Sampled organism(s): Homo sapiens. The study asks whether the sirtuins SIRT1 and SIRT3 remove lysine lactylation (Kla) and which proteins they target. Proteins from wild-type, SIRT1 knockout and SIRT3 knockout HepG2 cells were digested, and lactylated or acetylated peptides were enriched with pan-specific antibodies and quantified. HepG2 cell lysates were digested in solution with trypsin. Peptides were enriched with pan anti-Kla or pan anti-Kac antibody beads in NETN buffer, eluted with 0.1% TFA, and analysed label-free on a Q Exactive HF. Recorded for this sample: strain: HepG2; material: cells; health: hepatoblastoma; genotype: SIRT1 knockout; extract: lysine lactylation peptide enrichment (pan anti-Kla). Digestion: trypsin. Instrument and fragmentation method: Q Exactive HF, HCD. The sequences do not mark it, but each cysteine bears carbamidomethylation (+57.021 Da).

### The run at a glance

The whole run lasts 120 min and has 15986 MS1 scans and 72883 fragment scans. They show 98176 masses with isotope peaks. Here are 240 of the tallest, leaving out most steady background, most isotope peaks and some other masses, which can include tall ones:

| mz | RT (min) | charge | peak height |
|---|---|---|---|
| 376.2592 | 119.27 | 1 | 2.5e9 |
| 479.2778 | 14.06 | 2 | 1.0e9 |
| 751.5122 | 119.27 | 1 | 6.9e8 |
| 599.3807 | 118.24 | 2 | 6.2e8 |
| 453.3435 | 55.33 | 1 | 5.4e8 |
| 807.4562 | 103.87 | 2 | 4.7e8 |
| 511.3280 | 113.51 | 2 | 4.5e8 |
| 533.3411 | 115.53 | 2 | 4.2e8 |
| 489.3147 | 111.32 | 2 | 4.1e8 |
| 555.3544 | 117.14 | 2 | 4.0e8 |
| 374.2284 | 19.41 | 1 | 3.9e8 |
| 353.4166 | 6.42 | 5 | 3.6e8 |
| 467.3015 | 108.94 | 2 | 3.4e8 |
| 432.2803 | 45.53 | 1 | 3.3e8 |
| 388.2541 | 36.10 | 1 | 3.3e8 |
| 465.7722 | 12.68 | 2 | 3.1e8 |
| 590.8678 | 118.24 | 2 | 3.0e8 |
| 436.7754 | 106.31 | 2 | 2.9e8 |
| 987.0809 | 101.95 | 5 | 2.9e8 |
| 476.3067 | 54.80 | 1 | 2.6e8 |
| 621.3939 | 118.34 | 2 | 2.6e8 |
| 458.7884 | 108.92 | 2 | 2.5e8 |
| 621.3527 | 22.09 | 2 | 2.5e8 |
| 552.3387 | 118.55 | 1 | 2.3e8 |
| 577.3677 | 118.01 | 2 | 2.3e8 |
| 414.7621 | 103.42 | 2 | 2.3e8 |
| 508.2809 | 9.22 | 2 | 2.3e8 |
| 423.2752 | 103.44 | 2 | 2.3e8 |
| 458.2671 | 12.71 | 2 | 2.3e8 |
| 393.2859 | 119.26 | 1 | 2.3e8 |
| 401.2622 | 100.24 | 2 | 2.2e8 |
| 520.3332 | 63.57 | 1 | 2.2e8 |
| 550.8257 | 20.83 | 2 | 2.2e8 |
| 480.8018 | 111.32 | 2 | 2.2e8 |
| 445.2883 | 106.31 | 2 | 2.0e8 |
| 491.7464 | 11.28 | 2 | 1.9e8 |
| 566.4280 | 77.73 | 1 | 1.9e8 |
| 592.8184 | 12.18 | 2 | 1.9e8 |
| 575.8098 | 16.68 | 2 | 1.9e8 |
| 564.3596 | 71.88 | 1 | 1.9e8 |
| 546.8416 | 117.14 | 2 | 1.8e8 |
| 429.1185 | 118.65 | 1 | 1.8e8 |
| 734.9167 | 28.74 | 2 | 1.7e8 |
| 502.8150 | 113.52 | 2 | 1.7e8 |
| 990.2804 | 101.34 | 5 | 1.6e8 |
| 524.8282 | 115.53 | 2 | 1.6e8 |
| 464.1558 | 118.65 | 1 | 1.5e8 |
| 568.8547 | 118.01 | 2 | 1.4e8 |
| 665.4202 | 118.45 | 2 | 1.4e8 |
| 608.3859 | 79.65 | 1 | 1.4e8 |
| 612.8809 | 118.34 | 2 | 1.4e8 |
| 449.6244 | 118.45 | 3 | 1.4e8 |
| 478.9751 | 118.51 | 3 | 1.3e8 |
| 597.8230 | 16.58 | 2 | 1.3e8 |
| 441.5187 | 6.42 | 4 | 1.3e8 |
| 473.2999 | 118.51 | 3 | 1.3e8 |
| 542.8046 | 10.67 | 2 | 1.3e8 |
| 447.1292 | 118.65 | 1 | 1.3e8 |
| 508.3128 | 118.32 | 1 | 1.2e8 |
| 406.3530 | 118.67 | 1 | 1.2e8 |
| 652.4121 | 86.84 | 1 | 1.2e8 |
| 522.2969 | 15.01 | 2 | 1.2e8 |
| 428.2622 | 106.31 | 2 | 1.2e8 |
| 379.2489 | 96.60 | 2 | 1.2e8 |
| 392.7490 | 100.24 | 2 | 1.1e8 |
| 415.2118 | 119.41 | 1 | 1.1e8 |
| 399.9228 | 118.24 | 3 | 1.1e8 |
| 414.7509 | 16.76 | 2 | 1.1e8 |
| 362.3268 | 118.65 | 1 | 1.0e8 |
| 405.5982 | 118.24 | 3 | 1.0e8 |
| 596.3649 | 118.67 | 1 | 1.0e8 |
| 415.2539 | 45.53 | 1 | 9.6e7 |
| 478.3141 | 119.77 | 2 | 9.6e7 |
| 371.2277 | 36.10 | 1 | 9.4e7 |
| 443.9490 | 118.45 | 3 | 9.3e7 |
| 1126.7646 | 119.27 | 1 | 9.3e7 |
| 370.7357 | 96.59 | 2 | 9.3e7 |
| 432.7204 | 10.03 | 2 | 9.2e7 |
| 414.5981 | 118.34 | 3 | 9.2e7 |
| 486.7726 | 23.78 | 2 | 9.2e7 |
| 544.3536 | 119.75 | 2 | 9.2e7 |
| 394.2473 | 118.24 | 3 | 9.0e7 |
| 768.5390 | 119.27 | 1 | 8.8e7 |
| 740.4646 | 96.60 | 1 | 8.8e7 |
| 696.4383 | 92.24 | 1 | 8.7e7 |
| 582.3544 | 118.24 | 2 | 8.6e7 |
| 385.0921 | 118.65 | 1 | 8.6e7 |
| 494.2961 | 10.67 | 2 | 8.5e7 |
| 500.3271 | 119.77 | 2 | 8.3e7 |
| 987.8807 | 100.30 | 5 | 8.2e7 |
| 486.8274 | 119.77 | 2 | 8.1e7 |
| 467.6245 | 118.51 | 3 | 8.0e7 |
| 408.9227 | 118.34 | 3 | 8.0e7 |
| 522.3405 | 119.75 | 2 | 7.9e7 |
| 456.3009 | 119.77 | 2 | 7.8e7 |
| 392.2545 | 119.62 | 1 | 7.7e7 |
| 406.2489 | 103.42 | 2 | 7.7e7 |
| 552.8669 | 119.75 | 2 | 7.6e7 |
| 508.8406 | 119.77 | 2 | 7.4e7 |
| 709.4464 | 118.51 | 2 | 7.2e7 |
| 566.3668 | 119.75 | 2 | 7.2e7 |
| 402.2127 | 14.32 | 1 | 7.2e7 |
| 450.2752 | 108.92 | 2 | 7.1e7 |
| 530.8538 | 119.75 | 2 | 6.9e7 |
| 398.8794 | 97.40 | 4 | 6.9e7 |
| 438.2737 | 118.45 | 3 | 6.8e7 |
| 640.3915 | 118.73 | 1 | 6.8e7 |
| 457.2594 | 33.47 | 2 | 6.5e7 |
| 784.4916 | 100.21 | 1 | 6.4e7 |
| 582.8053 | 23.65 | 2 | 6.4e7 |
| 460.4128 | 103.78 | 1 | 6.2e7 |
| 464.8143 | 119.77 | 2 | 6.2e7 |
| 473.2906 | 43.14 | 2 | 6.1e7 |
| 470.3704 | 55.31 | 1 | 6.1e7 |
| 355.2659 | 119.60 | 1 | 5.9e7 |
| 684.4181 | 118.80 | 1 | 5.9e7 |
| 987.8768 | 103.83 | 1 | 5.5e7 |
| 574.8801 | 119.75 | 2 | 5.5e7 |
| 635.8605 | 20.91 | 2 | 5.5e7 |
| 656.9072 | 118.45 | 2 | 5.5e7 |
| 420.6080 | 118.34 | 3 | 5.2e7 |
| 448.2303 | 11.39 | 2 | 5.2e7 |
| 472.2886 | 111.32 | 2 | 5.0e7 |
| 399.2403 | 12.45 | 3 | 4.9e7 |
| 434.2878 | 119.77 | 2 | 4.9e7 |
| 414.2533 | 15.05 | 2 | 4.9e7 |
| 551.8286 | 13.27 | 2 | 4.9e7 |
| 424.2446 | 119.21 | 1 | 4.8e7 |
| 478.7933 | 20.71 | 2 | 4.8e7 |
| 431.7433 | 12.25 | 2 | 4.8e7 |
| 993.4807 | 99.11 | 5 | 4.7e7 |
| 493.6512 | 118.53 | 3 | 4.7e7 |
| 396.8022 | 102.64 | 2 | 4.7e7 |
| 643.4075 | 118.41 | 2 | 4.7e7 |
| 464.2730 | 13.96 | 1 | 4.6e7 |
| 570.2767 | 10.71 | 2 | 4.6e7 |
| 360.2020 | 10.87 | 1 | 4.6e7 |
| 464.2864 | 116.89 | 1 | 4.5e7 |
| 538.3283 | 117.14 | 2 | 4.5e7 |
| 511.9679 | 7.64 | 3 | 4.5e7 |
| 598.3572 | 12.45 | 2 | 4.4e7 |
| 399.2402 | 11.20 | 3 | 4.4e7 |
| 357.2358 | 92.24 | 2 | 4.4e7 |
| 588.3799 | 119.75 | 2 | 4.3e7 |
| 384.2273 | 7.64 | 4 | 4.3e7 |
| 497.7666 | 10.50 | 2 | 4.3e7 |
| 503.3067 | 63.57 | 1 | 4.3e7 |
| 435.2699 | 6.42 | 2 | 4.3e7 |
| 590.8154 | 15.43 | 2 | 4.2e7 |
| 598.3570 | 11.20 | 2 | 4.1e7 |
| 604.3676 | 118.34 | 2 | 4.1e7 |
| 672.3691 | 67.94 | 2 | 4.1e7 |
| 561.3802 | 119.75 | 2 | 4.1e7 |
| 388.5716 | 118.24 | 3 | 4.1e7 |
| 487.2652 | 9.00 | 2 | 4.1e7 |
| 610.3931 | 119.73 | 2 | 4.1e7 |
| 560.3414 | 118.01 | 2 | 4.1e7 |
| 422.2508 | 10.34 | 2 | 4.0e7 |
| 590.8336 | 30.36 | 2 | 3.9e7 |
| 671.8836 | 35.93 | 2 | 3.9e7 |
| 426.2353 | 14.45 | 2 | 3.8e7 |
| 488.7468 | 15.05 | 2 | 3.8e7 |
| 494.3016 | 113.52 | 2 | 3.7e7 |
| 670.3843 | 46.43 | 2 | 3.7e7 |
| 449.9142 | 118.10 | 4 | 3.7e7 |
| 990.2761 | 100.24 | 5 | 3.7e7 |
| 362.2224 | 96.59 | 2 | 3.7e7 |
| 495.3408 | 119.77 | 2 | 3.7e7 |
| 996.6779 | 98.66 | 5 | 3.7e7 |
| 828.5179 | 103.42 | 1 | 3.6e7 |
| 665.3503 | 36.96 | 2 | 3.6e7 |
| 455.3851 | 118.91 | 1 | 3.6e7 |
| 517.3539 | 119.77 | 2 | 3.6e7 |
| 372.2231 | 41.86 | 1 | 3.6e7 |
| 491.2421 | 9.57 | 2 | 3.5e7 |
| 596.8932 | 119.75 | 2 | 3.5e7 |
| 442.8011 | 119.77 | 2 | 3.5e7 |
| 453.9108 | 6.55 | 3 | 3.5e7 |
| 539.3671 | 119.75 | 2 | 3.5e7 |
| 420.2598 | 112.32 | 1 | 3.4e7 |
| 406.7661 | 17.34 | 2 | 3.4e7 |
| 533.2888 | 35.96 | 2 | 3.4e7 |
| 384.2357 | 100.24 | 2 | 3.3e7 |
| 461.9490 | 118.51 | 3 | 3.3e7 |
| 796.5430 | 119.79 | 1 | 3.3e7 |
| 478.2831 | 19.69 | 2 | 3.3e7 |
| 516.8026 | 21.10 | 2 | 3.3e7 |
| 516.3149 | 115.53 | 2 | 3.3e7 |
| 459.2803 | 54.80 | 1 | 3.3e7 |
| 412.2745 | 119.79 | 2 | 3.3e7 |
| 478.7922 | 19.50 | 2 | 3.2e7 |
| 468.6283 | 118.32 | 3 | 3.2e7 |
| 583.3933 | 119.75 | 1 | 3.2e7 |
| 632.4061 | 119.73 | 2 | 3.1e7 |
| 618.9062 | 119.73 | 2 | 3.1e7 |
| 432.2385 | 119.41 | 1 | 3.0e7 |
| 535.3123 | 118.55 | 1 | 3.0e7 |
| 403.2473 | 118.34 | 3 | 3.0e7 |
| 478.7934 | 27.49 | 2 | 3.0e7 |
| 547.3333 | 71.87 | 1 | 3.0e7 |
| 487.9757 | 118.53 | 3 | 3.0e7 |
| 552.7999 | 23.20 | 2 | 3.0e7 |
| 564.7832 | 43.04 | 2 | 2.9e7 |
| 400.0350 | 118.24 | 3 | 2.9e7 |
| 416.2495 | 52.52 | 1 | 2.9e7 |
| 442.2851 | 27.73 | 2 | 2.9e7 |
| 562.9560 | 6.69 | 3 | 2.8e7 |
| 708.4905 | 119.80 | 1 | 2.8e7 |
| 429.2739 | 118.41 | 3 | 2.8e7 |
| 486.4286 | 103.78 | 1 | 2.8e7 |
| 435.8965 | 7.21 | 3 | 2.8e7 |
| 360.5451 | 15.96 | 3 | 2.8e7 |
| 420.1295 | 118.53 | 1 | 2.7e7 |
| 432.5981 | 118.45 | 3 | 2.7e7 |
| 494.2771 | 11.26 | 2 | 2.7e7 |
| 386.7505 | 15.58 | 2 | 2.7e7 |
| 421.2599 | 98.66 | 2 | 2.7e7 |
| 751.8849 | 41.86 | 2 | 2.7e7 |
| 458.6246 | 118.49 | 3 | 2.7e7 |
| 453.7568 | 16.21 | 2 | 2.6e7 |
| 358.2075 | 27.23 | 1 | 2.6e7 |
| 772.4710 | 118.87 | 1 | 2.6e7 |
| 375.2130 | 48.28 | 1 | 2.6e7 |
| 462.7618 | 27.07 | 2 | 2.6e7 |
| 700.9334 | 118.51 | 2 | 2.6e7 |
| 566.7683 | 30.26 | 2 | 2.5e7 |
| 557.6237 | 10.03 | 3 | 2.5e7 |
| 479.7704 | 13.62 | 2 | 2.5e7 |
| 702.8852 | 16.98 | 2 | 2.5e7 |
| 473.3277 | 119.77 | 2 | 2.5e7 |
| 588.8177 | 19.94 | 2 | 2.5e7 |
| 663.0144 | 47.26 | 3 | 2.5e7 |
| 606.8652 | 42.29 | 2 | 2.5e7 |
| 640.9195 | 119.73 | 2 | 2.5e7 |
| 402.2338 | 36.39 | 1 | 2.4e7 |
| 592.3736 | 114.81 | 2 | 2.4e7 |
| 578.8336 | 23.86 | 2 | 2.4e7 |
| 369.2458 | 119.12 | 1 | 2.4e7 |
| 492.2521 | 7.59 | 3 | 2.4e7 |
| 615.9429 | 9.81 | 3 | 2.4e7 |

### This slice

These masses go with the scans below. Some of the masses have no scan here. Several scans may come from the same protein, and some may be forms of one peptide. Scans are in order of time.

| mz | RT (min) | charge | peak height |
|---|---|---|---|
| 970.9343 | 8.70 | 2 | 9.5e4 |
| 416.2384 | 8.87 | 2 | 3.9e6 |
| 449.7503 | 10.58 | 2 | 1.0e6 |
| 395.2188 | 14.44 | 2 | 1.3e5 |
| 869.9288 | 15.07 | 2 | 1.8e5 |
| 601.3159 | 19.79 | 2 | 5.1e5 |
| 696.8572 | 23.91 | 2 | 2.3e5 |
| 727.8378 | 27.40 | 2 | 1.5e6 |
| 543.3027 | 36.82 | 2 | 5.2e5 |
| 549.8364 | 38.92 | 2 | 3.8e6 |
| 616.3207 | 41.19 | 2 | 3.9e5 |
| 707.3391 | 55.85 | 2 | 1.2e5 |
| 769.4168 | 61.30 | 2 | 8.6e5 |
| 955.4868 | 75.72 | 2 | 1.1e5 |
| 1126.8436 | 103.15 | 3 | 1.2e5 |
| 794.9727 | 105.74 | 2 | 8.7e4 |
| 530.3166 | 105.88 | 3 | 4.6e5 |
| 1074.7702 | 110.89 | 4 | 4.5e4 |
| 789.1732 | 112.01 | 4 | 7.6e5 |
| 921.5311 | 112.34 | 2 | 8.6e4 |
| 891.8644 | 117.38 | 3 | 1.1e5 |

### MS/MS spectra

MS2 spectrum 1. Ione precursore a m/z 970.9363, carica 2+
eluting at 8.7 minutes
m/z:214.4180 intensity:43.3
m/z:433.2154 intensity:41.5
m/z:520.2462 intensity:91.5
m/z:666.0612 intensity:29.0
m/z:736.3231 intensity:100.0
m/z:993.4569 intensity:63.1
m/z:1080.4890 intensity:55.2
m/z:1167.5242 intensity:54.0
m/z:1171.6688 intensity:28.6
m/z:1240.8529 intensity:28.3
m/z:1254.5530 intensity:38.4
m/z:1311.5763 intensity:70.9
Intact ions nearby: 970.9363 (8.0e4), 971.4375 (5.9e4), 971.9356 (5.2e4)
Annotation: y5+ at 433.2154 | y6+ at 520.2462 | y8+ at 736.3231 | y10+ at 993.4569 | y11+ at 1080.4890 | y12+ at 1167.5242 | y13+ at 1254.5530 | y14+ at 1311.5763
Sequence: LGGSGGSNGSSSGK(lac)TDSGGGSR - weak
Source protein: RNA-binding protein 15 (RBM15, Q96T37), if the peptide is right

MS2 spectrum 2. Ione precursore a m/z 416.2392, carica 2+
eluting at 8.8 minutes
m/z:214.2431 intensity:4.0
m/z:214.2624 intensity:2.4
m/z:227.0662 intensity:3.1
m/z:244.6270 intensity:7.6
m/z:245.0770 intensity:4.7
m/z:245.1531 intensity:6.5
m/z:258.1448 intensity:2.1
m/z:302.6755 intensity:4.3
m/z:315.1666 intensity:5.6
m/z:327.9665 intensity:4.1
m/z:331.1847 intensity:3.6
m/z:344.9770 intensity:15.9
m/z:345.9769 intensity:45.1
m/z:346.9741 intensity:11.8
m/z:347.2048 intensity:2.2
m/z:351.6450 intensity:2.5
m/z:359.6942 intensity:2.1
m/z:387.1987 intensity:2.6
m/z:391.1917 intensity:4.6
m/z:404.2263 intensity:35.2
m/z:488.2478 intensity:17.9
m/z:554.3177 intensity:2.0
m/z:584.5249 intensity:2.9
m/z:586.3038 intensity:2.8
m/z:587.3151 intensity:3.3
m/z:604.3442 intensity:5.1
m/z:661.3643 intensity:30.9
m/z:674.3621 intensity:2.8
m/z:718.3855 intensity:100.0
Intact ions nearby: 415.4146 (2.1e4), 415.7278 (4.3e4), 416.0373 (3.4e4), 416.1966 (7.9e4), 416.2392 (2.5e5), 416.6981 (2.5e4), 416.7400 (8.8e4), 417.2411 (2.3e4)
Annotation: y3+ at 347.2048 | y4+ at 404.2263 | y5+ at 604.3442 | y5++ at 302.6755 | y6+ at 661.3643 | y6++ at 331.1847 | y7+ at 718.3855 | y7++ at 359.6942 | y4-NH3+ at 387.1987 | y5-NH3+ at 587.3151 | internal-GK(lac) at 258.1448 | internal-GGK(lac) at 315.1666
Sequence: IGGK(lac)GTAR - moderate
Source protein: Transcription factor BTF3 (BTF3, P20290) (or a close relative), if the peptide is right

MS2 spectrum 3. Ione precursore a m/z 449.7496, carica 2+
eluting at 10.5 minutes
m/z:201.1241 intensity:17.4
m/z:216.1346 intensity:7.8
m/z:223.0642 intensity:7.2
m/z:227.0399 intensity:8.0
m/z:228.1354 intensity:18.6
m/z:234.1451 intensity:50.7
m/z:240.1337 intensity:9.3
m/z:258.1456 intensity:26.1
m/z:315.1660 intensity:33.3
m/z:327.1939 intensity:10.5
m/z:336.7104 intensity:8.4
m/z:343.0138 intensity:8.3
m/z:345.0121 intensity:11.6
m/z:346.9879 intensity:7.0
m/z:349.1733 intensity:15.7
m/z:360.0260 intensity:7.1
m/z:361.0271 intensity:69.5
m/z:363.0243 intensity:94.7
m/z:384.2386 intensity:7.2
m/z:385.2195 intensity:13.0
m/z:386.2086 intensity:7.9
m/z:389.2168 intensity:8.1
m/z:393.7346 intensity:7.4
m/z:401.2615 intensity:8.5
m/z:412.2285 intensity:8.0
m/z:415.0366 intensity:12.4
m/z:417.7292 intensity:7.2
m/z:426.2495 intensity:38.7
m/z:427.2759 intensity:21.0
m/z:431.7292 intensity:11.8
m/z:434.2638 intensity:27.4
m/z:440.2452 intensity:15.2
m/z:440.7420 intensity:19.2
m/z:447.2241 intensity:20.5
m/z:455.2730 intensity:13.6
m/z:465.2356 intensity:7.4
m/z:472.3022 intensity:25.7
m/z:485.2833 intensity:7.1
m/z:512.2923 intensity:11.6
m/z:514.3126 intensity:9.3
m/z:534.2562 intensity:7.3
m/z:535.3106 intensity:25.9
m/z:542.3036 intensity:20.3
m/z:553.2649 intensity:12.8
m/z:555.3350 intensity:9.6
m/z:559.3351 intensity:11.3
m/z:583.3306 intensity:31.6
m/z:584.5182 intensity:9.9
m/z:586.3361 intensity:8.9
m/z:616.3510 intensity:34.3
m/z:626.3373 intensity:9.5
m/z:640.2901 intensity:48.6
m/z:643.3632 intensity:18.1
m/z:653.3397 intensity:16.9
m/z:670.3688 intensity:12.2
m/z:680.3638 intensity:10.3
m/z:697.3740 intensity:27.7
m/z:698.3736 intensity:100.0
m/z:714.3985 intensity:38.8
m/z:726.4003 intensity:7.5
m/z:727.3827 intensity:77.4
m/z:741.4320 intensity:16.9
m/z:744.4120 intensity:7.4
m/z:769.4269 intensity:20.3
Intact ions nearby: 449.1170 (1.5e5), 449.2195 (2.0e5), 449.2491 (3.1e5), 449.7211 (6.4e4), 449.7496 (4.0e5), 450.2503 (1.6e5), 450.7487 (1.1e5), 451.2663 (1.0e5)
Annotation: y2+ at 234.1451 | y3+ at 434.2638 | y4+ at 535.3106 | y5+ at 698.3736 | b2+ at 201.1241 | b4+ at 465.2356 | y2-H2O+ at 216.1346 | y5-H2O+ at 680.3638 | b4-H2O+ at 447.2241 | prec-H2O++ at 440.7420
Sequence: TVYTK(lac)SK - strong
Source protein: Isoform 2 of Galectin-8 (LGALS8, O00214-2)

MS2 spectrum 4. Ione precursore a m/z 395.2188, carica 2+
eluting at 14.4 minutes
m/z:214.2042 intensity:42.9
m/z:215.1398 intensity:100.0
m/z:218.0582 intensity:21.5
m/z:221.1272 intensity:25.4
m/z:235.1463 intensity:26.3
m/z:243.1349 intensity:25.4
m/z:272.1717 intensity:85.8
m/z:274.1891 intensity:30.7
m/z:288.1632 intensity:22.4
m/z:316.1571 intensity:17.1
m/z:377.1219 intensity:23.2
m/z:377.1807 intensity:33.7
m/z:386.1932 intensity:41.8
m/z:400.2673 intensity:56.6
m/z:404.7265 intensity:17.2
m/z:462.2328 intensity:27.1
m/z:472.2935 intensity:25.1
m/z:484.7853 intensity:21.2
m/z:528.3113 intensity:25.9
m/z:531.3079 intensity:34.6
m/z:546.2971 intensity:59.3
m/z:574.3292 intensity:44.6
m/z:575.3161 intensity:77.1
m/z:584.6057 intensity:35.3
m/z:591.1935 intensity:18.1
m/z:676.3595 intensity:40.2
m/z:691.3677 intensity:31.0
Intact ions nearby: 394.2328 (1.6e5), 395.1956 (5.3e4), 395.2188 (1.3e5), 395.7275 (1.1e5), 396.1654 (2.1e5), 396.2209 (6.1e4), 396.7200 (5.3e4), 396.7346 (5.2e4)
Annotation: no assignments
Sequence: no peptide assigned

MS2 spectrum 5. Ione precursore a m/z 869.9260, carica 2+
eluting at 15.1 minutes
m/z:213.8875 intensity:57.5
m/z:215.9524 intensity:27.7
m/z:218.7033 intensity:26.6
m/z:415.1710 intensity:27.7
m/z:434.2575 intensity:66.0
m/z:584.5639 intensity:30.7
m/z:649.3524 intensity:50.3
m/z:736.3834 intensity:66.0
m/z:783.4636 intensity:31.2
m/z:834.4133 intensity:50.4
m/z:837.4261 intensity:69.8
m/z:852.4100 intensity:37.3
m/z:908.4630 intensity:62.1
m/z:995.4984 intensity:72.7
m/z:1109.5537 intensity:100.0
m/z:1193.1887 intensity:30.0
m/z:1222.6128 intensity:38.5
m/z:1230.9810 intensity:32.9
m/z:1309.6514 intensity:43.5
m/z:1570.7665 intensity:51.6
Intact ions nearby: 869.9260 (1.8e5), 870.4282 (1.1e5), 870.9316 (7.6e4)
Annotation: y3+ at 434.2575 | y5+ at 649.3524 | y6+ at 736.3834 | y7+ at 837.4261 | y8+ at 908.4630 | y9+ at 995.4984 | y10+ at 1109.5537 | y11+ at 1222.6128 | y12+ at 1309.6514 | y15+ at 1570.7665 | y16++ at 834.4133
Sequence: APSSSSLNSATSSQSK(lac)K - moderate; else APSSSSLNSATSSQSKK(lac) - very weak
Same sequence; the site is what is uncertain.
Source protein: DnaJ homolog subfamily C member 21 (DNAJC21, Q5F1R6)

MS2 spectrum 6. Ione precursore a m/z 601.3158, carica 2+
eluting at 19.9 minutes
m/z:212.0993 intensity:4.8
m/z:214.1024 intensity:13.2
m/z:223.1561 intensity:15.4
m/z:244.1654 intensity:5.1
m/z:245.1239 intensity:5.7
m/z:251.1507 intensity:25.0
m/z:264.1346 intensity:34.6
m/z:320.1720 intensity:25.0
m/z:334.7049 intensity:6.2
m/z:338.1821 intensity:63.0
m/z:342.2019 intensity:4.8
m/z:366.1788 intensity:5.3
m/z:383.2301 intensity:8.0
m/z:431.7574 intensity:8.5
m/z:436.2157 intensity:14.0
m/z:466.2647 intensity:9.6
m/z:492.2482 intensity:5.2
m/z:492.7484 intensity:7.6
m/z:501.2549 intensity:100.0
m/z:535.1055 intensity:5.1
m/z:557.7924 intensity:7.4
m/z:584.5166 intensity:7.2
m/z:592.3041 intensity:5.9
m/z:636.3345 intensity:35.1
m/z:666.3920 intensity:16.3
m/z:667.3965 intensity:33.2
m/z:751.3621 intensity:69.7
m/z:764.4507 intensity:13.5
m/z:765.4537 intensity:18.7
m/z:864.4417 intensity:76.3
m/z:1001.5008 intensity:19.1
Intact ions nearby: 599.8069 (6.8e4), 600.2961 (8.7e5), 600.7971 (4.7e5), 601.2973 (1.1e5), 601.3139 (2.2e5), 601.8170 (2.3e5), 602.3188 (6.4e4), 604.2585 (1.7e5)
Annotation: y4+ at 436.2157 | y5+ at 636.3345 | y6+ at 751.3621 | y7+ at 864.4417 | y8+ at 1001.5008 | y8++ at 501.2549 | y9++ at 557.7924 | b3+ at 338.1821 | y2-NH3+ at 245.1239 | y8-H2O++ at 492.2482 | b3-H2O+ at 320.1720 | prec-H2O++ at 592.3041 | internal-LH-CO at 223.1561 | internal-LH at 251.1507 | internal-HLD at 366.1788
Sequence: SLHLDK(lac)SSSR - strong
Source protein: RNA-binding protein 15 (RBM15, Q96T37)

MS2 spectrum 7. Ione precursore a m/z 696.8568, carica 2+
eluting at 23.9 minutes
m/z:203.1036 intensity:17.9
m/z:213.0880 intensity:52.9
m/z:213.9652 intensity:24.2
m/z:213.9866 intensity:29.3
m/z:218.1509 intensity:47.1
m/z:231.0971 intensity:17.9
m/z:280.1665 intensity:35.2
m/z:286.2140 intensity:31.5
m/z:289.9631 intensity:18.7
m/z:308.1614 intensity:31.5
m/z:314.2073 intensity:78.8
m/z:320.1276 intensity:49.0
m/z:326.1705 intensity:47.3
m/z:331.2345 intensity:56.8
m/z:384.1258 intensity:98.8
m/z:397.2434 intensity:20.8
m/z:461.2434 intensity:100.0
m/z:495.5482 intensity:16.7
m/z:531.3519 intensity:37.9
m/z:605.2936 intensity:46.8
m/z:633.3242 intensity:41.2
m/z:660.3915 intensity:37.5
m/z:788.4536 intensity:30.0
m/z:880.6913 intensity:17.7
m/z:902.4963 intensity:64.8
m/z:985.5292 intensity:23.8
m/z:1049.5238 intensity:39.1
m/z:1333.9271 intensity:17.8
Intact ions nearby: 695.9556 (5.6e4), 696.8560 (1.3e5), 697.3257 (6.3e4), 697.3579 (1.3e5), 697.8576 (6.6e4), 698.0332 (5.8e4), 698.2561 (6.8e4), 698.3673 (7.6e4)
Annotation: y2+ at 218.1509 | y3+ at 331.2345 | y4+ at 531.3519 | y5+ at 660.3915 | y6+ at 788.4536 | y7+ at 902.4963 | y8+ at 1049.5238 | b2+ at 231.0971 | y3-NH3+ at 314.2073 | y8-CH4SO+ at 985.5292 | b2-H2O+ at 213.0880 | b3-H2O+ at 326.1705 | a2+ at 203.1036
Sequence: ETIM(ox)NQEK(lac)LAK - moderate
Source protein: Transcription factor BTF3 (BTF3, P20290), if the peptide is right

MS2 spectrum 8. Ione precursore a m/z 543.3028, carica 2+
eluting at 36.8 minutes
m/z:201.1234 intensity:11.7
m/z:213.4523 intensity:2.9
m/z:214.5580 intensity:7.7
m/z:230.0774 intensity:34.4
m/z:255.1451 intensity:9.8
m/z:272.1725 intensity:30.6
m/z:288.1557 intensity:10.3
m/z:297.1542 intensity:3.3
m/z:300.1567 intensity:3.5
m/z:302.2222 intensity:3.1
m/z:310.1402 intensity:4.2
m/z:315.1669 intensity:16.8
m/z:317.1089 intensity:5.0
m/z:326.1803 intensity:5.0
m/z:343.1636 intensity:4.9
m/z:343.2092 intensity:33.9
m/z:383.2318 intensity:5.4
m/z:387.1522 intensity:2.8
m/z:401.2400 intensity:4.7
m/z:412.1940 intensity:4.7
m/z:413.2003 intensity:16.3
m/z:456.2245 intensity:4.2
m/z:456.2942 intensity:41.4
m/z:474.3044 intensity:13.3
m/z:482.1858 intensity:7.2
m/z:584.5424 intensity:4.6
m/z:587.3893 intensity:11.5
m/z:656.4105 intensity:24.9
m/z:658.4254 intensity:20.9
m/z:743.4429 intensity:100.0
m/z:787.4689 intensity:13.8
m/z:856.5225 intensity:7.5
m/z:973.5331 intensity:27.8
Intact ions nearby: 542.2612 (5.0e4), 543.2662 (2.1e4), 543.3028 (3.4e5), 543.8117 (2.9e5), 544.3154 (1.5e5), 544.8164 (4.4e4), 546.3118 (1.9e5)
Annotation: y2+ at 272.1725 | y3+ at 343.2092 | y4+ at 456.2942 | y5+ at 656.4105 | y6+ at 743.4429 | y7+ at 856.5225 | b3+ at 230.0774 | b4+ at 343.1636 | y2-NH3+ at 255.1451 | y3-NH3+ at 326.1803 | a4+ at 315.1669 | internal-IS at 201.1234 | internal-SK(lac) at 288.1557 | internal-ISK(lac)-H2O at 383.2318 | internal-ISK(lac) at 401.2400
Sequence: GGDISK(lac)IAPR - strong
Source protein: Isoform 2 of Galectin-8 (LGALS8, O00214-2)

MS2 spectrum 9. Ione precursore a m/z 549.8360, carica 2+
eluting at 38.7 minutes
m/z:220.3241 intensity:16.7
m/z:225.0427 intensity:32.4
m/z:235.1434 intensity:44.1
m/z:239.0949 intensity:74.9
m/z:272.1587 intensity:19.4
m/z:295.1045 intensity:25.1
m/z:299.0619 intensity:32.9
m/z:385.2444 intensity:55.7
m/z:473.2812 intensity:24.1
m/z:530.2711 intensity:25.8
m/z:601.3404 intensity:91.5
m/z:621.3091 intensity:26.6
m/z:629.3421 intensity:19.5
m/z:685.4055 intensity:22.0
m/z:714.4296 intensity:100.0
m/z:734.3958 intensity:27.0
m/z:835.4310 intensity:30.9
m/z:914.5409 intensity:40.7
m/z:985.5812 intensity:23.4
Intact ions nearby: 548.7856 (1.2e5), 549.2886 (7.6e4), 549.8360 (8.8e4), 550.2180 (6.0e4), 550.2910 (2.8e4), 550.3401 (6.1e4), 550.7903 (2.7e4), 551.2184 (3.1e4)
Annotation: y4+ at 473.2812 | y5+ at 601.3404 | y6+ at 714.4296 | y7+ at 914.5409 | y8+ at 985.5812 | b3+ at 385.2444 | internal-AK(lac) at 272.1587
Sequence: LAK(lac)LQAQVR - strong
Source protein: Transcription factor BTF3 (BTF3, P20290) (or a close relative)

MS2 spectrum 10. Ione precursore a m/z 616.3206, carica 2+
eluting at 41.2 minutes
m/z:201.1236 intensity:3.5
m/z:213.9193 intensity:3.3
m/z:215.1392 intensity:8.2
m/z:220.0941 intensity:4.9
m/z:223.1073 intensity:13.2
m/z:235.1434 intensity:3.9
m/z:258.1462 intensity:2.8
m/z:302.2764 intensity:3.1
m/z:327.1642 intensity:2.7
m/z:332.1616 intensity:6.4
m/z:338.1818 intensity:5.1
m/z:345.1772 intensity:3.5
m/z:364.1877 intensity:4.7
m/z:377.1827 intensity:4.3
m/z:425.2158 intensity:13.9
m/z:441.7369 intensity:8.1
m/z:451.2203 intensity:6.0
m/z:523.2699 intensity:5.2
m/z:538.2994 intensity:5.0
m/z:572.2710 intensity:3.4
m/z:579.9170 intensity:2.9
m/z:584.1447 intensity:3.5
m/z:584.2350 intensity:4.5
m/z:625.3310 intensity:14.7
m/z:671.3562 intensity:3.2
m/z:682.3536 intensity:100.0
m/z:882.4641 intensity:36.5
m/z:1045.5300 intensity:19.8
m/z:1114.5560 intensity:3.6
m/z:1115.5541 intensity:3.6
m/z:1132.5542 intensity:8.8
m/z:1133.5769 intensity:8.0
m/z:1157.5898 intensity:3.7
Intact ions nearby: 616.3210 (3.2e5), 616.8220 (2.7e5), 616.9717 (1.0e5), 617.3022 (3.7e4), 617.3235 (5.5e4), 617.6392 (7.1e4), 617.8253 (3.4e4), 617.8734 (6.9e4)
Annotation: y2+ at 338.1818 | y3+ at 425.2158 | y4+ at 538.2994 | y5+ at 625.3310 | y6+ at 682.3536 | y7+ at 882.4641 | y7++ at 441.7369 | y8+ at 1045.5300 | y8++ at 523.2699 | y9+ at 1132.5542 | y9-H2O+ at 1114.5560 | b3-H2O+ at 332.1616 | internal-SI at 201.1236 | internal-K(lac)G at 258.1462 | internal-K(lac)GS-H2O at 327.1642 | internal-K(lac)GS at 345.1772 | internal-YK(lac) at 364.1877 | internal-SYK(lac) at 451.2203 | y9-H2O+ 13C at 1115.5541
Sequence: VSYK(lac)GSISYR - strong
Source protein: Sterile alpha motif domain-containing protein 1 (SAMD1, Q6SPF0)

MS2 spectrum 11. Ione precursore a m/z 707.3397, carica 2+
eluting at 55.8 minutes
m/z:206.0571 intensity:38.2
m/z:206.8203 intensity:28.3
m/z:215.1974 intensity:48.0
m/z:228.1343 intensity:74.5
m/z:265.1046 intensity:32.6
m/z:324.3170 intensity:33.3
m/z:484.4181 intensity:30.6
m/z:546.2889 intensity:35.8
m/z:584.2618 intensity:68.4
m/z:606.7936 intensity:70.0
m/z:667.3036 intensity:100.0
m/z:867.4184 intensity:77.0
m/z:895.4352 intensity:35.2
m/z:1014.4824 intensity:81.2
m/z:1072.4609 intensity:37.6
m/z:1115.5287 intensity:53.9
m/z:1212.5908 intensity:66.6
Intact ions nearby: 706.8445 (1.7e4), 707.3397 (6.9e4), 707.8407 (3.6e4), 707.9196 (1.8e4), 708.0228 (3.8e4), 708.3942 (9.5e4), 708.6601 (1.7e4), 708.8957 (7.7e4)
Annotation: y5+ at 667.3036 | y6+ at 867.4184 | y7+ at 1014.4824 | y8+ at 1115.5287 | y9+ at 1212.5908 | y9++ at 606.7936 | internal-PTFK(lac) at 546.2889
Sequence: NSPTFK(lac)SFEER - strong
Source protein: Tumor protein D53 (TPD52L1, Q16890)

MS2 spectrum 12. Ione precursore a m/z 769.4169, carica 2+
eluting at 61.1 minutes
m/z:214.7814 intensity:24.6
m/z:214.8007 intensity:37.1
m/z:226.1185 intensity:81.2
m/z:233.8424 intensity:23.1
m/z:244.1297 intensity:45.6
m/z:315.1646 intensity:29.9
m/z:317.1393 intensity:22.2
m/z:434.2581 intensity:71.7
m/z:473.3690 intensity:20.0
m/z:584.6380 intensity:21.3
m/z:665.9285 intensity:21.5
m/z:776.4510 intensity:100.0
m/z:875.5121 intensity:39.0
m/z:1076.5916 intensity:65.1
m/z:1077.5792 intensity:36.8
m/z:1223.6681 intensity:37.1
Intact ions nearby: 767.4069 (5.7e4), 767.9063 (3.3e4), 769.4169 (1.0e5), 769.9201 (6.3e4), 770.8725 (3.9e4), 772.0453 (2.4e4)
Annotation: y3+ at 434.2581 | y7+ at 776.4510 | y8+ at 875.5121 | y10+ at 1076.5916 | y11+ at 1223.6681 | b3+ at 244.1297 | b4+ at 315.1646 | b3-H2O+ at 226.1185
Sequence: ATAAFSNVGTAISK(lac)K - weak
Source protein: Tumor protein D53 (TPD52L1, Q16890), if the peptide is right

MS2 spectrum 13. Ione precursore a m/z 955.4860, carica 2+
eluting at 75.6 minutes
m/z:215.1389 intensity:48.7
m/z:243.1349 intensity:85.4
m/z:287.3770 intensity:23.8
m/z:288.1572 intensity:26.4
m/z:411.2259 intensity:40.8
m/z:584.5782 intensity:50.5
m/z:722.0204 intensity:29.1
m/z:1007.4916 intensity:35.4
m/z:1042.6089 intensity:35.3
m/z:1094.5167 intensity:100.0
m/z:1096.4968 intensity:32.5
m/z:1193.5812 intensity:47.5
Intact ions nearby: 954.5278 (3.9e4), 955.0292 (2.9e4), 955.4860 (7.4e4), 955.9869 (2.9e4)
Annotation: y10+ at 1007.4916 | y11+ at 1094.5167 | y12+ at 1193.5812 | b2+ at 243.1349 | y3-NH3+ at 288.1572 | b4-H2O+ at 411.2259 | a2+ at 215.1389
Sequence: ELVSSK(lac)VSGAQEMVSSAK with an M+1 precursor - weak
Source protein: Perilipin-3 (PLIN3, O60664), if the peptide is right

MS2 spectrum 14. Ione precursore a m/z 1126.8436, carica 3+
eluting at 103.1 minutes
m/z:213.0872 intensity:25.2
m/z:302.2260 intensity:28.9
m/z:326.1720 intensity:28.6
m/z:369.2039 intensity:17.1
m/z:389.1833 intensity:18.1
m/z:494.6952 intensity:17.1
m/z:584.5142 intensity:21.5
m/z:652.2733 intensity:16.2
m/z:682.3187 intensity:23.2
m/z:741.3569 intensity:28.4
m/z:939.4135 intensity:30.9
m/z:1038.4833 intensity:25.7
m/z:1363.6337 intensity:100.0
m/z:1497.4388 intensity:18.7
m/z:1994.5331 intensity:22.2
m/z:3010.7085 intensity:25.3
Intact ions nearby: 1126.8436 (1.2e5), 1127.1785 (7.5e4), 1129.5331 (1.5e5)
Annotation: y8+ at 939.4135 | y9+ at 1038.4833 | y12+ at 1363.6337 | y12++ at 682.3187 | internal-PD at 213.0872 | internal-EVP at 326.1720
Sequence: QSVDGK(lac)APLATGEDDDDEVPDLVENFDEASK with an M+1 precursor - weak
Source protein: Transcription factor BTF3 (BTF3, P20290), if the peptide is right

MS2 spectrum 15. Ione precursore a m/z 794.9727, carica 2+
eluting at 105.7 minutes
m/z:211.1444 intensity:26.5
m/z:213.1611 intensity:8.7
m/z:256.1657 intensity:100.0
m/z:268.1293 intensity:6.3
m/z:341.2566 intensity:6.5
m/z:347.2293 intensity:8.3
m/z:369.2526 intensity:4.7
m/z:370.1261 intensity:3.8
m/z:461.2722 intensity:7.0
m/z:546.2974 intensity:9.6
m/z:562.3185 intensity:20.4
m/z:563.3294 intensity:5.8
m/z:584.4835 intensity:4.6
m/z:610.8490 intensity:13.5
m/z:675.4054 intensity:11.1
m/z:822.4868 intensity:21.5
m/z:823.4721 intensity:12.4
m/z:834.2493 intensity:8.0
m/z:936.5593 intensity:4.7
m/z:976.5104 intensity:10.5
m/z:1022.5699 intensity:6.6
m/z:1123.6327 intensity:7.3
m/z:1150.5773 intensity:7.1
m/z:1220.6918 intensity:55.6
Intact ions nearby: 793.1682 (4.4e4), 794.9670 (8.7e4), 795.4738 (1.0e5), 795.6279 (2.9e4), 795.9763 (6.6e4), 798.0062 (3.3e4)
Annotation: y2+ at 347.2293 | y3+ at 461.2722 | y4+ at 562.3185 | y5+ at 675.4054 | y9+ at 1123.6327 | y10+ at 1220.6918 | y10++ at 610.8490 | b3+ at 256.1657 | b4+ at 369.2526 | a4+ at 341.2566 | internal-LP at 211.1444
Sequence: AAILPTSIFLTNK(lac)K - moderate
Source protein: Protein arginine N-methyltransferase 5 (PRMT5, O14744), if the peptide is right

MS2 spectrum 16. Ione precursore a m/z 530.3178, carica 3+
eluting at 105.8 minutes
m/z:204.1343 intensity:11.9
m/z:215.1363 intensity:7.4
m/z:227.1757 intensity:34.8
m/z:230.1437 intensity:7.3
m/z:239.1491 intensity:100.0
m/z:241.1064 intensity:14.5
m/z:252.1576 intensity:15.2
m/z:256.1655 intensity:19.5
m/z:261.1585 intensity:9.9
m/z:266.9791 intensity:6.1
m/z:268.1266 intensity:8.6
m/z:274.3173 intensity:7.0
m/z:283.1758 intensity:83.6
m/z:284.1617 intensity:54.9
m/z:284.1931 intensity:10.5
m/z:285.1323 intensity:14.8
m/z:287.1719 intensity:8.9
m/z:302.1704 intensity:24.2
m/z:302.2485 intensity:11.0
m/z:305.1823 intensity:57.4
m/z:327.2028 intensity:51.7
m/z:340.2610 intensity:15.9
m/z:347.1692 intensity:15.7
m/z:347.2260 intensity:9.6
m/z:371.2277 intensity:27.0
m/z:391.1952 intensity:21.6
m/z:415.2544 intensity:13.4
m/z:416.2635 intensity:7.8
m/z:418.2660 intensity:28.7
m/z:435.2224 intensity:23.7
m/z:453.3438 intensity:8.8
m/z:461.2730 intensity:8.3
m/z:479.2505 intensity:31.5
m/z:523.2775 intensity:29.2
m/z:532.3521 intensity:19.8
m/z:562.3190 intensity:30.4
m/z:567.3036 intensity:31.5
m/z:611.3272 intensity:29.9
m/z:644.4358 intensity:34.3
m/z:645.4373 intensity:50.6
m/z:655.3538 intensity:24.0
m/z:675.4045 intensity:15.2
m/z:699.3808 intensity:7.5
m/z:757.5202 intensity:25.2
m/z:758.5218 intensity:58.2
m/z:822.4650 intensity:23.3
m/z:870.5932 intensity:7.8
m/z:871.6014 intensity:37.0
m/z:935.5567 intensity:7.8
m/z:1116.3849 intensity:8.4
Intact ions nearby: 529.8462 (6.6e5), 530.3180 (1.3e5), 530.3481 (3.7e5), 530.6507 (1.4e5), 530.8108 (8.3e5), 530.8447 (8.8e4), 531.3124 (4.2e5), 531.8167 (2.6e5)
Annotation: y2+ at 347.2260 | y3+ at 461.2730 | y4+ at 562.3190 | y5+ at 675.4045 | y6+ at 822.4650 | y7+ at 935.5567 | b3+ at 256.1655
Sequence: AAILPTSIFLTNK(lac)K - very weak
Source protein: Protein arginine N-methyltransferase 5 (PRMT5, O14744), if the peptide is right

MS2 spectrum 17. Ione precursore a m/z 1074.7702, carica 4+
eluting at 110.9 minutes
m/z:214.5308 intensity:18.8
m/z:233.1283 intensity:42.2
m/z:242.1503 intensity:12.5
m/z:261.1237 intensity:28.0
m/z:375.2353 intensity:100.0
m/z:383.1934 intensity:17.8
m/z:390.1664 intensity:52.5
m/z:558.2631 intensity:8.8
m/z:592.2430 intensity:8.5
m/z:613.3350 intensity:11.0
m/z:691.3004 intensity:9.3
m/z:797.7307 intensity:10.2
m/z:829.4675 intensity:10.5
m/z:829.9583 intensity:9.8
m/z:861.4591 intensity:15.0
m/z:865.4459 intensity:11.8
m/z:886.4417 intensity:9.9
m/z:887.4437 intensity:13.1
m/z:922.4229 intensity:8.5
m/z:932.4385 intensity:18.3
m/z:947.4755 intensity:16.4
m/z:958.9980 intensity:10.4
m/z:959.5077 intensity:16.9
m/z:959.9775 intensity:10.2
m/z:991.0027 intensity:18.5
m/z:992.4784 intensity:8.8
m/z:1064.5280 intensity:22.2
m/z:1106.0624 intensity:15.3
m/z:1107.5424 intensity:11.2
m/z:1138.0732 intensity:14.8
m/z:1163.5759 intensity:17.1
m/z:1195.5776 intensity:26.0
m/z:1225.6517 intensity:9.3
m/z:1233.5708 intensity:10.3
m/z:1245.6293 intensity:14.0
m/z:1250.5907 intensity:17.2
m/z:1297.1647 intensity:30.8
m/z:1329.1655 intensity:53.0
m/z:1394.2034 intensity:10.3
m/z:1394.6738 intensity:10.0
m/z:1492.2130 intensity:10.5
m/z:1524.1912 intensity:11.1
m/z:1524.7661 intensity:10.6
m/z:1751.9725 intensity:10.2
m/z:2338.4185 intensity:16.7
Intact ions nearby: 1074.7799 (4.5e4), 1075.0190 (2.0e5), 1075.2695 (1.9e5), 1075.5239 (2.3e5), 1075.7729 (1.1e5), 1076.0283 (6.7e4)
Annotation: y2+ at 375.2353 | y10+ at 1225.6517 | y10++ at 613.3350 | y14++ at 861.4591 | y16++ at 947.4755 | y17++ at 991.0027 | y18++ at 1064.5280 | y19++ at 1138.0732 | y20++ at 1195.5776 | y23++ at 1329.1655 | y23+++ at 886.4417 | b2+ at 242.1503 | b9+ at 932.4385 | b12+ at 1250.5907 | y17-CH4SO++ at 958.9980 | y19-CH4SO++ at 1106.0624 | y20-CH4SO++ at 1163.5759 | y23-CH4SO++ at 1297.1647 | b12-NH3+ at 1233.5708 | internal-PY-CO at 233.1283 | internal-PY at 261.1237 | internal-PAVD at 383.1934 | internal-PYE at 390.1664 | y17-CH4SO++ 13C at 959.5077
Sequence: LQSGQFGDVGFNPYEPAVDFFSGDVM(ox)IHPVTNRPADK(lac)R - weak
Source protein: Ribosome biogenesis protein BOP1 (BOP1, Q14137), if the peptide is right

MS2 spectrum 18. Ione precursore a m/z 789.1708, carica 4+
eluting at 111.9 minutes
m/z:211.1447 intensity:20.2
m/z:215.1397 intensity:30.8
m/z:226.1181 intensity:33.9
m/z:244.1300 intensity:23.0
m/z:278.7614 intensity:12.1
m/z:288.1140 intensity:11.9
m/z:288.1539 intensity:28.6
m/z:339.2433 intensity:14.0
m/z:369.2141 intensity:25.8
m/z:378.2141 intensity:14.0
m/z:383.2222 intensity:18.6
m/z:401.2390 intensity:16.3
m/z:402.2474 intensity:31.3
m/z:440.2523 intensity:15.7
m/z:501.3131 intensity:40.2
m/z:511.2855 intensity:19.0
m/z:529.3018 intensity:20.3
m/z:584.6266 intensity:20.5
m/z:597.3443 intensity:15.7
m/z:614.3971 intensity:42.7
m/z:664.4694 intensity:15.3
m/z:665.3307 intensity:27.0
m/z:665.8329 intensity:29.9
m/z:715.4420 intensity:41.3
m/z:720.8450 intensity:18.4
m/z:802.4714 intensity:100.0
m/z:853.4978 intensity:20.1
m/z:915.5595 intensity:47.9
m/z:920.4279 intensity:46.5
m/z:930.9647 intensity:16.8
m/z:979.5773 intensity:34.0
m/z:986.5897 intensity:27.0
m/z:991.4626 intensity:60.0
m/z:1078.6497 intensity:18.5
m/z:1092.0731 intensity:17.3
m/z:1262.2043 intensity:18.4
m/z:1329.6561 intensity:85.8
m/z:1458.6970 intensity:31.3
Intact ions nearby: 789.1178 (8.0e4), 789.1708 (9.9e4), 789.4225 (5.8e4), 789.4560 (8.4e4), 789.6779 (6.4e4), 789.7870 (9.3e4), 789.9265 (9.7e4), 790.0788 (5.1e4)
Annotation: y3+ at 383.2222 | y8+ at 920.4279 | y9+ at 991.4626 | y12+ at 1329.6561 | y12++ at 665.3307 | y13+ at 1458.6970 | b2+ at 215.1397 | b6+ at 529.3018 | y13-H2O++ at 720.8450 | b4-H2O+ at 369.2141 | b5-H2O+ at 440.2523 | b6-H2O+ at 511.2855 | internal-TAA-H2O at 226.1181 | internal-TAA at 244.1300 | internal-LSK(lac) at 401.2390 | y12++ 13C at 665.8329
Sequence: TLTAAAVSGAQPILSK(lac)LEPQIASASEYAHR with an M+1 precursor - very weak
Source protein: Perilipin-3 (PLIN3, O60664), if the peptide is right

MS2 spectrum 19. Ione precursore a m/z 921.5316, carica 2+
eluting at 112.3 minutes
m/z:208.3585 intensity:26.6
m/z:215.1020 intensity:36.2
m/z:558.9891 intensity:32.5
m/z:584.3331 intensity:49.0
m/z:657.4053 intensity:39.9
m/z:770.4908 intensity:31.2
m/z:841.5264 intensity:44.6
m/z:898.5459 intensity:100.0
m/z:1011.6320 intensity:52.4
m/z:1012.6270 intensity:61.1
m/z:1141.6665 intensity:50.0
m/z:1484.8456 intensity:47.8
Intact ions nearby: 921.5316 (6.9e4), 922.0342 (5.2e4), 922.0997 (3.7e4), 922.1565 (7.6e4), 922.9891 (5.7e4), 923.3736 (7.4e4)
Annotation: y5+ at 657.4053 | y6+ at 770.4908 | y7+ at 841.5264 | y8+ at 898.5459 | y9+ at 1011.6320 | y13+ at 1484.8456 | y9+ 13C at 1012.6270
Sequence: VGISSGK(lac)EIGALLQQLR with an M+1 precursor - weak
Source protein: CCA tRNA nucleotidyltransferase 1, mitochondrial (TRNT1, Q96Q11), if the peptide is right

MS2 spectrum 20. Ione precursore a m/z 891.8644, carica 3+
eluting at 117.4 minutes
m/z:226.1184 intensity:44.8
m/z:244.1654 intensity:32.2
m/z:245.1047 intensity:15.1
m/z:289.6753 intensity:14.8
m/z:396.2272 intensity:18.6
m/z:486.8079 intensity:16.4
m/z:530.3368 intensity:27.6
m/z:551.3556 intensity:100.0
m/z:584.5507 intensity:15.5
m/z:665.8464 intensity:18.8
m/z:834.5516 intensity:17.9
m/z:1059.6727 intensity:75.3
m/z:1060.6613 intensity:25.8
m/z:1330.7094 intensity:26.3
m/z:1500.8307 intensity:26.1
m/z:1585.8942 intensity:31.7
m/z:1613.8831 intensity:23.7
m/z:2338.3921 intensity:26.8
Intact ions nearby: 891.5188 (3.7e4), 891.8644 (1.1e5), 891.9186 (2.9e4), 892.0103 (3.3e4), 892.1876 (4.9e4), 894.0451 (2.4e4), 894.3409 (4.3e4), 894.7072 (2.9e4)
Annotation: no assignments
Sequence: none found

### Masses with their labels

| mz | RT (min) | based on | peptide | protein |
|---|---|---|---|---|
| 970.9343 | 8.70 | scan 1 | LGGSGGSNGSSSGK(lac)TDSGGGSR (only a guess) | RBM15, if the peptide is right |
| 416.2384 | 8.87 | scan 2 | IGGK(lac)GTAR (uncertain) | BTF3 (or a close relative), if the peptide is right |
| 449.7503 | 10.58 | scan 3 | TVYTK(lac)SK | LGALS8 |
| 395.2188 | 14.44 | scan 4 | unknown | - |
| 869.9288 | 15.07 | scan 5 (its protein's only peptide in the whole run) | APSSSSLNSATSSQSK(lac)K (site uncertain) | DNAJC21 (rests on one peptide) |
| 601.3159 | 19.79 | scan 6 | SLHLDK(lac)SSSR | RBM15 |
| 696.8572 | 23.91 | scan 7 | ETIM(ox)NQEK(lac)LAK (uncertain) | BTF3, if the peptide is right |
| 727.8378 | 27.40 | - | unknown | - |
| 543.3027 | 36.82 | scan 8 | GGDISK(lac)IAPR | LGALS8 |
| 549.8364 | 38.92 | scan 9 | LAK(lac)LQAQVR | BTF3 (or a close relative) |
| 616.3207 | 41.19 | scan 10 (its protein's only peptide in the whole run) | VSYK(lac)GSISYR | SAMD1 (rests on one peptide) |
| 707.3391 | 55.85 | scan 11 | NSPTFK(lac)SFEER | TPD52L1 |
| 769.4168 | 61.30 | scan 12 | ATAAFSNVGTAISK(lac)K (only a guess) | TPD52L1, if the peptide is right |
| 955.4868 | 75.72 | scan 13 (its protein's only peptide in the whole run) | ELVSSK(lac)VSGAQEMVSSAK with an M+1 precursor (only a guess) | PLIN3, if the peptide is right (rests on one peptide) |
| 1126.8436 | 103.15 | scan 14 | QSVDGK(lac)APLATGEDDDDEVPDLVENFDEASK with an M+1 precursor (only a guess) | BTF3, if the peptide is right |
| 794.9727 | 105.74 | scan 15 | AAILPTSIFLTNK(lac)K (uncertain) | PRMT5, if the peptide is right |
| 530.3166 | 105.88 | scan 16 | AAILPTSIFLTNK(lac)K (only a guess) | PRMT5, if the peptide is right |
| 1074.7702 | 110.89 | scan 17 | LQSGQFGDVGFNPYEPAVDFFSGDVM(ox)IHPVTNRPADK(lac)R (only a guess) | BOP1, if the peptide is right |
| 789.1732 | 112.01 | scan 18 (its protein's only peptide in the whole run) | TLTAAAVSGAQPILSK(lac)LEPQIASASEYAHR with an M+1 precursor (only a guess) | PLIN3, if the peptide is right (rests on one peptide) |
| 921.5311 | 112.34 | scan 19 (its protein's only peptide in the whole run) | VGISSGK(lac)EIGALLQQLR with an M+1 precursor (only a guess) | TRNT1, if the peptide is right (rests on one peptide) |
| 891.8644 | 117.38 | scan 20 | unknown | - |

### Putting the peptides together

- Scans 3 and 8: 2 peptides of Isoform 2 of Galectin-8 (LGALS8, O00214-2). These scans cover residues 188-204 of its 359 residues.